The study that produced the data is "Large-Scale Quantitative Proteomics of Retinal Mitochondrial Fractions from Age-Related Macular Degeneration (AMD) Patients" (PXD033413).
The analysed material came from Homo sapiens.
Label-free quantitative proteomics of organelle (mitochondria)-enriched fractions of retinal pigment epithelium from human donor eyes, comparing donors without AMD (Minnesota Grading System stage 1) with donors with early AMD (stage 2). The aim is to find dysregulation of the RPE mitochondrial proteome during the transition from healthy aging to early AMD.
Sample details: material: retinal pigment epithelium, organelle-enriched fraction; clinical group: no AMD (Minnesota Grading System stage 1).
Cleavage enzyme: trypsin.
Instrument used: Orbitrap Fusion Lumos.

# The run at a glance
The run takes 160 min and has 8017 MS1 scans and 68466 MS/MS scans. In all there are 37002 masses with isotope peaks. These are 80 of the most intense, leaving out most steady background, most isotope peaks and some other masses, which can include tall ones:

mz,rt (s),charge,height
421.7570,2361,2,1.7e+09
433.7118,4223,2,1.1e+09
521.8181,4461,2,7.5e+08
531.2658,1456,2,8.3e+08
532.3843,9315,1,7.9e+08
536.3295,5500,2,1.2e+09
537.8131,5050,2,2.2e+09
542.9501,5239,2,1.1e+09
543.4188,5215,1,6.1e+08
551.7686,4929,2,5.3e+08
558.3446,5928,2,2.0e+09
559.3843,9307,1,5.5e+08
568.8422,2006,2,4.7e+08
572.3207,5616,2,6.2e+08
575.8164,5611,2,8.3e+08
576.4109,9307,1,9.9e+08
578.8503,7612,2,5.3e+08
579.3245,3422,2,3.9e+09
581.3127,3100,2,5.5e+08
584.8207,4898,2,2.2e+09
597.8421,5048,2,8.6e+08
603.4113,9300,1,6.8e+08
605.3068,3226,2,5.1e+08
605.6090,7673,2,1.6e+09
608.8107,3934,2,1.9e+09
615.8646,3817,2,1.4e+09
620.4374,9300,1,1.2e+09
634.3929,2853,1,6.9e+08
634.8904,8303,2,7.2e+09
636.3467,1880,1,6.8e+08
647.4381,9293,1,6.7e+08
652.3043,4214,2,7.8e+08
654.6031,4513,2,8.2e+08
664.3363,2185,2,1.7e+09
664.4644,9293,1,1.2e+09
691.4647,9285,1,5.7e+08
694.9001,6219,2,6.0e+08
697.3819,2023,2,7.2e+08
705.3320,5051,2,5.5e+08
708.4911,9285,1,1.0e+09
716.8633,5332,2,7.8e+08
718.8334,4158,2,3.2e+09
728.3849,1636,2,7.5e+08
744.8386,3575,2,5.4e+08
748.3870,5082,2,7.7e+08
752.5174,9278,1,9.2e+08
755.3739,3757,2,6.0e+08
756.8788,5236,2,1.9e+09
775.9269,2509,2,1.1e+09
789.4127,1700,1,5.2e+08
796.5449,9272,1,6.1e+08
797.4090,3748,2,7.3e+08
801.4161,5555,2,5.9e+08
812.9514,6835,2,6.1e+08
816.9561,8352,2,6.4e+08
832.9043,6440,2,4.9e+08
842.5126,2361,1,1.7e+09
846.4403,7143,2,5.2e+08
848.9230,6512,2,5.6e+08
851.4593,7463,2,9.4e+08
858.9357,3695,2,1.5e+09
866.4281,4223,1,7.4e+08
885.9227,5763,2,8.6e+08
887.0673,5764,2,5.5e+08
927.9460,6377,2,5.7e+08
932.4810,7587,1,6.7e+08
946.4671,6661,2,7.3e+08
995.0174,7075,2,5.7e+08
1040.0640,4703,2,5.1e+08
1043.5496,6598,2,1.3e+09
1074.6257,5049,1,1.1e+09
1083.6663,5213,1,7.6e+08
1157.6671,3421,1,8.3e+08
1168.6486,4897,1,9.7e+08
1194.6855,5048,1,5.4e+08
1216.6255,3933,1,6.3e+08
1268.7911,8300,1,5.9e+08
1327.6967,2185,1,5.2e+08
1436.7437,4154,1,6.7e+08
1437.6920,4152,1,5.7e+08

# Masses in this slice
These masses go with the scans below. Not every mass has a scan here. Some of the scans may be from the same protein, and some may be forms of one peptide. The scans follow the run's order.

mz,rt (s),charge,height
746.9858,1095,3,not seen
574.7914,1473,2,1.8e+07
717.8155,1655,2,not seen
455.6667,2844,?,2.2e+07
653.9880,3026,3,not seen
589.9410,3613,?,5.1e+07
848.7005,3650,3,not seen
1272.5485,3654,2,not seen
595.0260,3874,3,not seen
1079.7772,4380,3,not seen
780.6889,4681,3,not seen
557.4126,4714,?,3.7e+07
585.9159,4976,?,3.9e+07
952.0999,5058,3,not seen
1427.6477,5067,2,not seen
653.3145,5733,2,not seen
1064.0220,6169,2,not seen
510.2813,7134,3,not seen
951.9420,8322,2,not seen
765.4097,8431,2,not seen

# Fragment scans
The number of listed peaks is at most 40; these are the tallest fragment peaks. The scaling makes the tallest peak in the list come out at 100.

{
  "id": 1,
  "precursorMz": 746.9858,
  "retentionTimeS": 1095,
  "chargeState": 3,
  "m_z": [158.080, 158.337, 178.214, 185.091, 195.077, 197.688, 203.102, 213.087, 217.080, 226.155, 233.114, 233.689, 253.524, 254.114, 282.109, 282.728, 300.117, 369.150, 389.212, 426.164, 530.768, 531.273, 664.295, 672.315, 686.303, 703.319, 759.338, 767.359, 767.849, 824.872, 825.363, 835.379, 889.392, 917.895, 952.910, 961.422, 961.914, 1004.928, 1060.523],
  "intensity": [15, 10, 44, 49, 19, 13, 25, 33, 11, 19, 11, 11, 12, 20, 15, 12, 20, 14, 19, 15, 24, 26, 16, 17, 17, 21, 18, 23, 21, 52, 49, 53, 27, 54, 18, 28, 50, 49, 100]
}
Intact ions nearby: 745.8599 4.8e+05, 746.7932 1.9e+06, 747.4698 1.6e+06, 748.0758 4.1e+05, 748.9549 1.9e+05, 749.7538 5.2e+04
Fragment matches: 389.212 [y3 +NQK], 835.379 [y7], 1060.523 [y9 +PK], 530.768 [y9(2+)], 703.319 [y12(2+) +ESE], 767.359 [y13(2+) +Q], 824.872 [y14(2+) +D], 889.392 [y15(2+) +E], 917.895 [y16(2+) +G], 961.422 [y17(2+) +S], 1004.928 [y18(2+) +S], 952.910 [y17-NH3(2+)], 213.087 [b2-H2O], 300.117 [b3-H2O], 203.102 [a2], 217.080 [internal ES], 226.155 [internal PK], 672.315 [internal PKTESE], 531.273 [y9(2+)+i]
Leading candidate: ETSSGEDQESEPKTESENQK [very high, 99%]
Source protein: Rab effector MyRIP (MYRIP, Q8NFW9)

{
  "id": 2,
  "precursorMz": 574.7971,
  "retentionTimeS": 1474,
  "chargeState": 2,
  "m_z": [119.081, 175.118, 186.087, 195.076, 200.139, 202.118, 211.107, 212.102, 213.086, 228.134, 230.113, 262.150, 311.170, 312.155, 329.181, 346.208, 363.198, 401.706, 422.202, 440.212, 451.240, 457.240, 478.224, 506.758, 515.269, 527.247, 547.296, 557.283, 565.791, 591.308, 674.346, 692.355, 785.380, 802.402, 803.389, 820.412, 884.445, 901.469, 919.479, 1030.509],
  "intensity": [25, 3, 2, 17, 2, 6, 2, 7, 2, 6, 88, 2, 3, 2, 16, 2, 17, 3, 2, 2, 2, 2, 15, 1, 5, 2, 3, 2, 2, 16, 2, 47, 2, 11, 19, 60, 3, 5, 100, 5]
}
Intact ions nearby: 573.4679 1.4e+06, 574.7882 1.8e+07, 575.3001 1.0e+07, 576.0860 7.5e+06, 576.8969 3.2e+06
Fragment matches: 175.118 [y1 +R], 262.150 [y2 +S], 363.198 [y3 +T], 478.224 [y4 +D], 591.308 [y5 +I], 692.355 [y6 +T], 820.412 [y7 +Q], 919.479 [y8 +V], 230.113 [b2 +TQ], 329.181 [b3 +V], 457.240 [b4 +Q], 674.346 [y6-H2O], 802.402 [y7-H2O], 803.389 [y7-NH3], 401.706 [y7-H2O(2+)], 901.469 [y8-H2O], 451.240 [y8-H2O(2+)], 1030.509 [y9-NH3], 515.269 [y9-H2O(2+)], 212.102 [b2-H2O], 213.086 [b2-NH3], 311.170 [b3-H2O], 312.155 [b3-NH3], 440.212 [b4-NH3], 202.118 [a2], 565.791 [parent-H2O(2+)], 200.139 [internal QV-CO], 228.134 [internal QV]
Leading candidate: TQVQTIDTSR [very high, 99%]
Source protein: Rab effector MyRIP (MYRIP, Q8NFW9)

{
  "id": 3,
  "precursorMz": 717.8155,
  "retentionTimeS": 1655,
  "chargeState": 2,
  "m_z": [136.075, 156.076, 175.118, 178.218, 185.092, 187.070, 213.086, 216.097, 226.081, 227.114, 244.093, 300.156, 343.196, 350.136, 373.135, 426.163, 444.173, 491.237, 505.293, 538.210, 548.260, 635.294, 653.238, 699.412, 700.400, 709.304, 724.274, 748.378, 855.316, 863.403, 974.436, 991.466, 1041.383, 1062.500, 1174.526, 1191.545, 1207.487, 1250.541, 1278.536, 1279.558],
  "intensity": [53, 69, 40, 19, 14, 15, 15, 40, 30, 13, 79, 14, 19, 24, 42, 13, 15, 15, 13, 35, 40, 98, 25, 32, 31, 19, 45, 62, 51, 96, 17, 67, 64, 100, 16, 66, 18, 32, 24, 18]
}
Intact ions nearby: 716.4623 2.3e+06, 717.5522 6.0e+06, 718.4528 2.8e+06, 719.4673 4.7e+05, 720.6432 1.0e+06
Fragment matches: 175.118 [y1 +R], 491.237 [y4 +GMQ], 548.260 [y5 +G], 635.294 [y6 +S], 748.378 [y7 +L], 863.403 [y8 +D], 991.466 [y9 +Q], 1062.500 [y10 +A], 1191.545 [y11 +E], 244.093 [b2 +NE], 373.135 [b3 +E], 444.173 [b4 +A], 974.436 [y9-NH3], 226.081 [b2-H2O], 426.163 [b4-H2O], 216.097 [a2], 709.304 [parent-NH3(2+)]
Leading candidate: NEEAQDLSGGMQR [very high, 99%]
Source protein: Retinal-specific phospholipid-transporting ATPase ABCA4 (ABCA4, P78363)

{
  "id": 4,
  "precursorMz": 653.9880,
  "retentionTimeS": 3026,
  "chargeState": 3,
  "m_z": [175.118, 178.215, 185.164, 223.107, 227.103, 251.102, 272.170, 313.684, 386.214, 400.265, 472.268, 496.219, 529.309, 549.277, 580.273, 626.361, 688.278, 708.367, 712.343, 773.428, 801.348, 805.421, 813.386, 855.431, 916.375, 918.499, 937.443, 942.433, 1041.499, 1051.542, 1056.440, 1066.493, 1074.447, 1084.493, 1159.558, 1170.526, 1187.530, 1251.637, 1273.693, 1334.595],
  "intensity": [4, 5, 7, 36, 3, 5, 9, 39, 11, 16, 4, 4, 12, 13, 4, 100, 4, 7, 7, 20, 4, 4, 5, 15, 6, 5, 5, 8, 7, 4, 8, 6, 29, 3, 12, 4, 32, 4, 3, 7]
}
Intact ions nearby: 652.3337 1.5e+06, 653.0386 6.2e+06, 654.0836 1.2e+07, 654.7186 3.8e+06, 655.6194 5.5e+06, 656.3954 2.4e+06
Fragment matches: 175.118 [y1 +R], 272.170 [y2 +P], 400.265 [y3 +K], 529.309 [y4 +E], 626.361 [y5 +P], 313.684 [y5(2+)], 773.428 [y6 +F], 472.268 [y8(2+) +GL], 855.431 [y15(2+)], 251.102 [b2 +SY], 801.348 [b7], 916.375 [b8 +D], 1074.447 [b10 +TG], 1187.530 [b11 +L], 1334.595 [b12 +F], 1056.440 [b10-H2O], 223.107 [a2], 227.103 [internal PE]
Leading candidate: SYGQDHLDTGLFPEKPR [very high, 99%]
Source protein: Sodium-dependent multivitamin transporter (SLC5A6, Q9Y289)

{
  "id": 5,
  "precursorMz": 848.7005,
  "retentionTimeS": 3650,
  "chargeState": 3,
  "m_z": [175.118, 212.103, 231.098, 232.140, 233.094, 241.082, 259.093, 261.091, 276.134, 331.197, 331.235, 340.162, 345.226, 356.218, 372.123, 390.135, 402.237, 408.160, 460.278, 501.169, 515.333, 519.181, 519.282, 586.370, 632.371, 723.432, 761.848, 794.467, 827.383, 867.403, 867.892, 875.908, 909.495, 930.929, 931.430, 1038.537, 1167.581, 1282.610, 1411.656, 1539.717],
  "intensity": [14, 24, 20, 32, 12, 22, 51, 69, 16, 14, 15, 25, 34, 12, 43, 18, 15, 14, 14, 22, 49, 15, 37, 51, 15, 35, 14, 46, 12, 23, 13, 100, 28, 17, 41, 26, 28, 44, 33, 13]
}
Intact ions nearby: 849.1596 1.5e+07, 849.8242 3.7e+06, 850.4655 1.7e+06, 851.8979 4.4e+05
Fragment matches: 175.118 [y1 +R], 232.140 [y2 +G], 345.226 [y3 +I], 515.333 [y5 +GI], 586.370 [y6 +A], 723.432 [y7 +H], 794.467 [y8 +A], 909.495 [y9 +D], 1038.537 [y10 +E], 1167.581 [y11 +E], 1282.610 [y12 +D], 1411.656 [y13 +E], 1539.717 [y14 +Q], 827.383 [y15(2+) +N], 875.908 [y16(2+) +P], 259.093 [b2 +EE], 390.135 [b3 +M], 519.181 [b4 +E], 761.848 [y14-NH3(2+)], 867.403 [y16-NH3(2+)], 930.929 [y17-H2O(2+)], 931.430 [y17-NH3(2+)], 241.082 [b2-H2O], 372.123 [b3-H2O], 501.169 [b4-H2O], 231.098 [a2], 212.103 [internal PN], 233.094 [internal EM-CO], 261.091 [internal EM], 276.134 [internal FQ], 340.162 [internal QPN], 408.160 [internal MEF]
Leading candidate: EEMEFQPNQEDEEDAHAGIIGR [very high, 99%]
Source protein: Bestrophin-1 (BEST1, O76090)

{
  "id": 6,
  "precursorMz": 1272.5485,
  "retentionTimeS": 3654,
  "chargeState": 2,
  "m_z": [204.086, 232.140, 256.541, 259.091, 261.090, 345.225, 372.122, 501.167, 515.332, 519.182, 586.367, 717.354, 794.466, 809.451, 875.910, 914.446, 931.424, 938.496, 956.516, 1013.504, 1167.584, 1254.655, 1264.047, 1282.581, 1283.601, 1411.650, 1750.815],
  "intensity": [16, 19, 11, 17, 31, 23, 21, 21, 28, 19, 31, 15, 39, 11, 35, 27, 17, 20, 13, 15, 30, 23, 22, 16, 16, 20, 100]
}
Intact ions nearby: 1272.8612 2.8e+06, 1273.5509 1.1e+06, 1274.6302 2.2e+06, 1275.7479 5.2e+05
The same neutral mass as scan 5, at another charge and at about the same time. Recurring here: that scan's y2, y3, y5, y6, y8, y11, y13 and y16(2+).
Fragment matches: 232.140 [y2 +GR], 345.225 [y3 +I], 515.332 [y5 +GI], 586.367 [y6 +A], 794.466 [y8 +AH], 1167.584 [y11 +EED], 1282.581 [y12 +D], 1411.650 [y13 +E], 1750.815 [y16 +PNQ], 875.910 [y16(2+)], 259.091 [b2 +EE], 519.182 [b4 +ME], 931.424 [y17-NH3(2+)], 372.122 [b3-H2O], 501.167 [b4-H2O], 1264.047 [parent-NH3(2+)], 261.090 [internal EM]
Leading candidate: EEMEFQPNQEDEEDAHAGIIGR [very high, 99%]
Source protein: Bestrophin-1 (BEST1, O76090)

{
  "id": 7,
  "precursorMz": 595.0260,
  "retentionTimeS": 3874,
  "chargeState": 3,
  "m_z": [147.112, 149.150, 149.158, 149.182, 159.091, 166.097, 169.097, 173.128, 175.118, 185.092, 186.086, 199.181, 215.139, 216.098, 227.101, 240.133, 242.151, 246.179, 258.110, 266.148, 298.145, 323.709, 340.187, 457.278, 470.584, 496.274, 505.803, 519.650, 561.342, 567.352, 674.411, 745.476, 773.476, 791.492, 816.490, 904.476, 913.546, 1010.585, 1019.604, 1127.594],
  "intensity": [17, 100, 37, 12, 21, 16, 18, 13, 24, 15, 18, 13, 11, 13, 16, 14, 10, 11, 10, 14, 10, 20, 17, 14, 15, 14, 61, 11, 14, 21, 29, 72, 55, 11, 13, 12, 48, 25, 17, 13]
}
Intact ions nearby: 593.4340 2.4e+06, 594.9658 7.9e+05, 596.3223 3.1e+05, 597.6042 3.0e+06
Fragment matches: 175.118 [y1 +R], 561.342 [y5], 816.490 [y8 +AAI], 913.546 [y9 +P], 457.278 [y9(2+)], 1010.585 [y10 +P], 505.803 [y10(2+)], 674.411 [b6], 773.476 [b7 +V], 240.133 [internal PAA], 266.148 [internal PPA]
Leading candidate: GLLRPHVPPAAITTLAR [high, 90%]
Source protein: Dedicator of cytokinesis protein 7 (DOCK7, Q96N67)

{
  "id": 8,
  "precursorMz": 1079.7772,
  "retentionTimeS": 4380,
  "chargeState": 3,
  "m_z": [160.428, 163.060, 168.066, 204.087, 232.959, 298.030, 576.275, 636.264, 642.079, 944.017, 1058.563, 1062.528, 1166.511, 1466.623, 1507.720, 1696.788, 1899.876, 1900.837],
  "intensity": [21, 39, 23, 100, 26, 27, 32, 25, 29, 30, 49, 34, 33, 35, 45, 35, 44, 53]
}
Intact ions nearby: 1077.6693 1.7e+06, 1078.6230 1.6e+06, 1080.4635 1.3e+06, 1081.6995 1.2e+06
Fragment matches: none
Leading candidate: unknown

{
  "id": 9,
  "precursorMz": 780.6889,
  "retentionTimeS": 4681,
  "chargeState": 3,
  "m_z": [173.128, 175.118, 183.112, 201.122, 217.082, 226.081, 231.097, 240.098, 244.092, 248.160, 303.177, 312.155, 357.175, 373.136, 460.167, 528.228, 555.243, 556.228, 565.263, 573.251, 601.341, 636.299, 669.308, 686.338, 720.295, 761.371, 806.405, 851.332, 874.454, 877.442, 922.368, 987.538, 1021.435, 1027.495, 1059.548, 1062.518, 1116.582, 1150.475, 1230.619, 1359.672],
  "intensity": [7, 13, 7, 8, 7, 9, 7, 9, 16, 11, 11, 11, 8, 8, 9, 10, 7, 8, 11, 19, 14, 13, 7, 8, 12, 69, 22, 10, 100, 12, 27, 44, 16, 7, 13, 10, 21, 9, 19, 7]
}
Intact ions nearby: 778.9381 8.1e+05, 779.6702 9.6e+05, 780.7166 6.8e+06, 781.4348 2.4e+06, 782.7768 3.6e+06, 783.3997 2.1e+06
Fragment matches: 248.160 [y2 +TK], 565.263 [y5 +AMD], 636.299 [y6 +A], 806.405 [y8 +GL], 877.442 [y9 +A], 1062.518 [y11 +GQ], 720.295 [b5], 851.332 [b6 +M], 922.368 [b7 +A], 1021.435 [b8 +V], 1150.475 [b9 +E], 357.175 [internal VEQ]
Leading candidate: C(+57.02)FFHQMAVEQGQAGLAAMDTK [very high, 99%]
Source protein: Proline dehydrogenase 1, mitochondrial (PRODH, O43272)
Likely co-fragmented peptide: LSENEIIC(+57.02)NALQR/2 at m/z 780.39, with 175.118 [y1], 201.122 [b2], 303.177 [y2], 573.251 [b5], 601.341 [y5], 686.338 [b6], 761.371 [y6], 874.454 [y7], 987.538 [y8], 1116.582 [y9], 1230.619 [y10], 1359.672 [y11]

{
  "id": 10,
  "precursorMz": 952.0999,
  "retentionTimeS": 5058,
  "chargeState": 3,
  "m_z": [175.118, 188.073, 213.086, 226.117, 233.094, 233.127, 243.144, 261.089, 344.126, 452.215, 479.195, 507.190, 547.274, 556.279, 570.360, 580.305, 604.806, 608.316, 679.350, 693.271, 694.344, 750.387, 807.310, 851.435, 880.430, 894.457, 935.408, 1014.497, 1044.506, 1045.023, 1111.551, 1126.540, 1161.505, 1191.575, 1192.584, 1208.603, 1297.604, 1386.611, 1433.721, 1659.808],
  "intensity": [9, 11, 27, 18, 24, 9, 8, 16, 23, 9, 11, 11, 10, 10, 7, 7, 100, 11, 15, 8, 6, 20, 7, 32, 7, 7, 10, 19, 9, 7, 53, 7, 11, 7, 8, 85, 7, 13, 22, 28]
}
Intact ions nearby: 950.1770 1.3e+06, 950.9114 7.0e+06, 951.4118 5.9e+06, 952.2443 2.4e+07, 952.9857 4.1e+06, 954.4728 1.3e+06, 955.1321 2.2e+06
Fragment matches: 175.118 [y1 +R], 608.316 [y5], 679.350 [y6 +A], 750.387 [y7 +A], 851.435 [y8 +T], 1014.497 [y9 +Y], 1111.551 [y10 +P], 556.279 [y10(2+)], 1208.603 [y11 +P], 604.806 [y11(2+)], 1433.721 [y13 +PQ], 1659.808 [y15 +PE], 894.457 [y16(2+) +K], 1044.506 [y18(2+) +WN], 1191.575 [y20(2+) +MY], 1297.604 [y22(2+) +PD], 261.089 [b2 +ME], 547.274 [y10-H2O(2+)], 233.094 [a2], 213.086 [internal PD], 226.117 [internal PQ], 243.144 [internal NK], 344.126 [internal PDM], 452.215 [internal PEPQ], 507.190 [internal PDMY], 693.271 [internal PDMYW], 807.310 [internal PDMYWN]
Leading candidate: MEPDMYWNKPEPQPPYTAASAQFR [very high, 99%]
Source protein: Bestrophin-1 (BEST1, O76090)

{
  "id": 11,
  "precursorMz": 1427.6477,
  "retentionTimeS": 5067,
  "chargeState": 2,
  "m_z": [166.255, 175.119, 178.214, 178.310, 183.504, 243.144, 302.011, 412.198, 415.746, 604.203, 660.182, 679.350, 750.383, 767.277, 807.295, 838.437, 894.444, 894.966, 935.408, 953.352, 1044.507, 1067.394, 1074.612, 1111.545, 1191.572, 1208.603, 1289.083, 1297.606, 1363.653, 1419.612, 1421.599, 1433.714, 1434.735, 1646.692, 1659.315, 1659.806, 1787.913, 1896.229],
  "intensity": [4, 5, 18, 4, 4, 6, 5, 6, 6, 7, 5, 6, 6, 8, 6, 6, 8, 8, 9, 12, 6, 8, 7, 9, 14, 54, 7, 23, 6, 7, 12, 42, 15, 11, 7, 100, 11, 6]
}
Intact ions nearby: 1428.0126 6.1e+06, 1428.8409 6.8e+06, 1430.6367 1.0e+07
Same neutral mass as scan 10, at another charge and at about the same time. The peaks in common include scan 10's y10, y11, y13, y15, y16(2+), y18(2+), y20(2+) and y22(2+).
Fragment matches: 175.119 [y1 +R], 679.350 [y6], 750.383 [y7 +A], 1111.545 [y10 +PYT], 1208.603 [y11 +P], 1433.714 [y13 +PQ], 1659.806 [y15 +PE], 1787.913 [y16 +K], 894.444 [y16(2+)], 1044.507 [y18(2+) +WN], 1191.572 [y20(2+) +MY], 1297.606 [y22(2+) +PD], 604.203 [b5], 767.277 [b6 +Y], 953.352 [b7 +W], 1067.394 [b8 +N], 1421.599 [b11 +KPE], 1646.692 [b13 +PQ], 1289.083 [y22-NH3(2+)], 243.144 [internal NK]
Leading candidate: MEPDMYWNKPEPQPPYTAASAQFR [very high, 99%]
Source protein: Bestrophin-1 (BEST1, O76090)

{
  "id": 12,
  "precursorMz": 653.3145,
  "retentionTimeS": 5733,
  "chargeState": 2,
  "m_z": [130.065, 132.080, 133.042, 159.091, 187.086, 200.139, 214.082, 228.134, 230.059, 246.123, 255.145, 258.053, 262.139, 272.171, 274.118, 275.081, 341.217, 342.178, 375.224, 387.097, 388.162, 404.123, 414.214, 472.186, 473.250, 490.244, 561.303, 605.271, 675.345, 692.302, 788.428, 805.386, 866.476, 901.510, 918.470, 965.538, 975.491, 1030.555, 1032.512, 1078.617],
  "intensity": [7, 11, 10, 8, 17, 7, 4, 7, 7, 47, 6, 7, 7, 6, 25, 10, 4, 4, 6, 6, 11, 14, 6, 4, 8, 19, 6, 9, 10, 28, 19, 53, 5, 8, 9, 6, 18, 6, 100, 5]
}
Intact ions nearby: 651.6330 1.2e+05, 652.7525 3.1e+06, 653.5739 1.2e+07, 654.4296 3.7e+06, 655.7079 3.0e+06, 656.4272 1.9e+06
Fragment matches: 272.171 [y2 +PR], 490.244 [y4 +MS], 605.271 [y5 +D], 692.302 [y6 +S], 805.386 [y7 +L], 918.470 [y8 +I], 975.491 [y9 +G], 1032.512 [y10 +G], 274.118 [b2 +SW], 388.162 [b4 +GG], 255.145 [y2-NH3], 342.178 [y3-NH3], 246.123 [a2], 228.134 [internal GGI], 341.217 [internal GGIL], 414.214 [internal WGGI], 159.091 [immonium W]
Leading candidate: SWGGILSDMSPR [very high, 99%]
Source protein: Retinal-specific phospholipid-transporting ATPase ABCA4 (ABCA4, P78363)
Likely co-fragmented peptide: C(+57.02)NEIINWLDK/2 at m/z 652.82, with 262.139 [y2], 275.081 [b2], 375.224 [y3], 404.123 [b3], 561.303 [y4], 675.345 [y5], 788.428 [y6], 901.510 [y7], 1030.555 [y8]

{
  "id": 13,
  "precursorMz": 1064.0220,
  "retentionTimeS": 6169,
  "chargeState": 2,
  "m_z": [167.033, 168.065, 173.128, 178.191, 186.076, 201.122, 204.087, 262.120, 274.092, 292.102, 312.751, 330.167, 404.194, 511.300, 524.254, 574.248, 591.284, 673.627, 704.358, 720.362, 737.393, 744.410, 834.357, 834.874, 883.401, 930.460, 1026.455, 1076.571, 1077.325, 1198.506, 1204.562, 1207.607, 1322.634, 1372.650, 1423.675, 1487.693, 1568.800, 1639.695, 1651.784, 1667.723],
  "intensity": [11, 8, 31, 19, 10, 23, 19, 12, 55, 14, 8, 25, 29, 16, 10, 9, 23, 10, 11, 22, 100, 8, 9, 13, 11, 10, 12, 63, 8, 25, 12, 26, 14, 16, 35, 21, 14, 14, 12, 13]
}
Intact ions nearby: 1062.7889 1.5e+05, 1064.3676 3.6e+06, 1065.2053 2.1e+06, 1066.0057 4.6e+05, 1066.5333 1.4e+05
Fragment matches: 511.300 [y4], 737.393 [y6 +PE], 1076.571 [y9 +PEI], 1207.607 [y10 +M], 1322.634 [y11 +D], 1423.675 [y12 +T], 201.122 [b2 +TV], 330.167 [b3 +E], 591.284 [b5 +FN], 704.358 [b6 +L], 1487.693 [b13], 720.362 [y6-NH3], 574.248 [b5-NH3], 1372.650 [b12-H2O], 173.128 [a2], 262.120 [internal FN]
Leading candidate: TVEFNLTDMPEIPENHLK [very high, 99%]
Source protein: Bestrophin-1 (BEST1, O76090)

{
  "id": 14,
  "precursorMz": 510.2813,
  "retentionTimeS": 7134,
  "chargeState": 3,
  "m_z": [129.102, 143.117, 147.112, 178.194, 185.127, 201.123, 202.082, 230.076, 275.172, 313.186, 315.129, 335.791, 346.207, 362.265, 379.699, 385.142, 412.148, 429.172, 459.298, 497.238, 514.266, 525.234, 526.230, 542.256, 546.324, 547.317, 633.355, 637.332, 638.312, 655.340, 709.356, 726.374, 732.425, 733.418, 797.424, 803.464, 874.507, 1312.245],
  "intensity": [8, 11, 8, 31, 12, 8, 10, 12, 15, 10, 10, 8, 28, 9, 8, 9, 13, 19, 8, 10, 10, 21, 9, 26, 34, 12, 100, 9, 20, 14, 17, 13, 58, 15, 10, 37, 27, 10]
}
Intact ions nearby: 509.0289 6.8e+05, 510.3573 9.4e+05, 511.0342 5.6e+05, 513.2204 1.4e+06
Fragment matches: 147.112 [y1 +K], 275.172 [y2 +Q], 346.207 [y3 +A], 459.298 [y4 +I], 546.324 [y5 +S], 633.355 [y6 +S], 732.425 [y7 +V], 803.464 [y8 +A], 874.507 [y9 +A], 230.076 [b2 +ND], 429.172 [b5 +GAA], 542.256 [b6 +I], 655.340 [b7 +L], 726.374 [b8 +A], 797.424 [b9 +A], 129.102 [y1-H2O], 412.148 [b5-NH3], 525.234 [b6-NH3], 637.332 [b7-H2O], 638.312 [b7-NH3], 709.356 [b8-NH3], 202.082 [a2], 185.127 [internal AI], 201.123 [internal SI], 313.186 [internal IAQ], 315.129 [internal DGAA]
Leading candidate: NDGAAILAAVSSIAQK [very high, 99%]
Source protein: NADH-ubiquinone oxidoreductase 75 kDa subunit, mitochondrial (NDUFS1, P28331)

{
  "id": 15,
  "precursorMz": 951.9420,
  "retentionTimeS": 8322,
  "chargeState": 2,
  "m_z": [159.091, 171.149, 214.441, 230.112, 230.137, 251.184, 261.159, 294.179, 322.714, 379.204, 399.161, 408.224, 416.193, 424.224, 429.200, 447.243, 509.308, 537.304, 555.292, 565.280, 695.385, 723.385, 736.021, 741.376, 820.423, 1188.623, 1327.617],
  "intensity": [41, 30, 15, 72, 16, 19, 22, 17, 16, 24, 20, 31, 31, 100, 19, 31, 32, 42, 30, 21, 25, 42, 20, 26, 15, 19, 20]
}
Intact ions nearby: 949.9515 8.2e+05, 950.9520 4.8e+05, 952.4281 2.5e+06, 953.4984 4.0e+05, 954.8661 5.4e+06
Fragment matches: 294.179 [y2 +FK], 408.224 [y3 +N], 555.292 [y4 +F], 741.376 [y5 +W], 1327.617 [y10], 429.200 [b4], 171.149 [a2], 159.091 [immonium W]
Leading candidate: VVDDFNNNMLWFNFK [high, 90%]
Source protein: Adenylate cyclase type 9 (ADCY9, O60503)

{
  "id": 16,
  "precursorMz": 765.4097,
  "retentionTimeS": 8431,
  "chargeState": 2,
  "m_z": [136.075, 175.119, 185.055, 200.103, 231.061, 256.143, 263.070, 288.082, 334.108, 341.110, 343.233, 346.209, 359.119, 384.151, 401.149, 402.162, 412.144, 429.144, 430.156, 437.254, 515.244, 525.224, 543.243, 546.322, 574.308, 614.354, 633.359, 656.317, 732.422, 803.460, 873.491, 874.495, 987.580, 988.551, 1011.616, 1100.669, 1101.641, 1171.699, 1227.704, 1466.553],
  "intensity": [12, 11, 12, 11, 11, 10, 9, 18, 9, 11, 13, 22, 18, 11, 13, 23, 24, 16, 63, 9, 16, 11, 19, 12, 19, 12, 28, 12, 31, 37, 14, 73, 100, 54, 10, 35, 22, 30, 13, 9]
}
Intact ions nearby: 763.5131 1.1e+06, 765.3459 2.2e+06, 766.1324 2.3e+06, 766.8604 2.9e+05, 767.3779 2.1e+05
Compared with scan 14, this peptide measures about 0.98 Da heavier. Recurring here: scan 14's y3, y5, y6, y7, y8 and y9. Shifted by that mass: that scan's b2 to 231.061, b5 to 430.156, b6 to 543.243, b7 to 656.317.
Fragment matches: 346.209 [y3 +AQK], 546.322 [y5 +SI], 633.359 [y6 +S], 732.422 [y7 +V], 803.460 [y8 +A], 874.495 [y9 +A], 987.580 [y10 +L], 1100.669 [y11 +I], 1171.699 [y12 +A], 231.061 [b2 +N(+0.98)D], 288.082 [b3 +G], 359.119 [b4 +A], 430.156 [b5 +A], 543.243 [b6 +I], 656.317 [b7 +L], 341.110 [b4-H2O], 412.144 [b5-H2O], 525.224 [b6-H2O], 402.162 [a5], 515.244 [a6], 200.103 [internal AQ]
Leading candidate: N(+0.98)DGAAILAAVSSIAQK [very high, 99%]
Source protein: NADH-ubiquinone oxidoreductase 75 kDa subunit, mitochondrial (NDUFS1, P28331)

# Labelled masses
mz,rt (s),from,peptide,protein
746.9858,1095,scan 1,ETSSGEDQESEPKTESENQK,MYRIP
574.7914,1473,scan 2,TQVQTIDTSR,MYRIP
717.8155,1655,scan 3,NEEAQDLSGGMQR,ABCA4
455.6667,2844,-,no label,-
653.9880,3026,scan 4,SYGQDHLDTGLFPEKPR,SLC5A6
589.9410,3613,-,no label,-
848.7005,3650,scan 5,EEMEFQPNQEDEEDAHAGIIGR,BEST1
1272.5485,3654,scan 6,EEMEFQPNQEDEEDAHAGIIGR,BEST1
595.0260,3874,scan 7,GLLRPHVPPAAITTLAR,DOCK7
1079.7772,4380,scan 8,no label,-
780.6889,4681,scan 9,C(+57.02)FFHQMAVEQGQAGLAAMDTK,PRODH
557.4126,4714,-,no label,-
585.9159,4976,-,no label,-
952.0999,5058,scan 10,MEPDMYWNKPEPQPPYTAASAQFR,BEST1
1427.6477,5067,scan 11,MEPDMYWNKPEPQPPYTAASAQFR,BEST1
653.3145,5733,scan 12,SWGGILSDMSPR,ABCA4
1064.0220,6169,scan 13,TVEFNLTDMPEIPENHLK,BEST1
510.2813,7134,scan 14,NDGAAILAAVSSIAQK,NDUFS1
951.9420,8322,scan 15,VVDDFNNNMLWFNFK,ADCY9
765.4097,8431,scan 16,N(+0.98)DGAAILAAVSSIAQK,NDUFS1

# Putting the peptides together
- Scans 1 and 2: 2 peptides of Rab effector MyRIP (MYRIP, Q8NFW9). These scans cover residues 598-617 and 788-797 of its 859 residues.
- Scans 3 and 12: 2 peptides of Retinal-specific phospholipid-transporting ATPase ABCA4 (ABCA4, P78363). These scans cover residues 272-283 and 1056-1068 of its 2273 residues.
- Scans 5, 6, 10, 11 and 13: 3 peptides of Bestrophin-1 (BEST1, O76090). These scans cover residues 332-355, 371-392 and 536-553 of its 585 residues.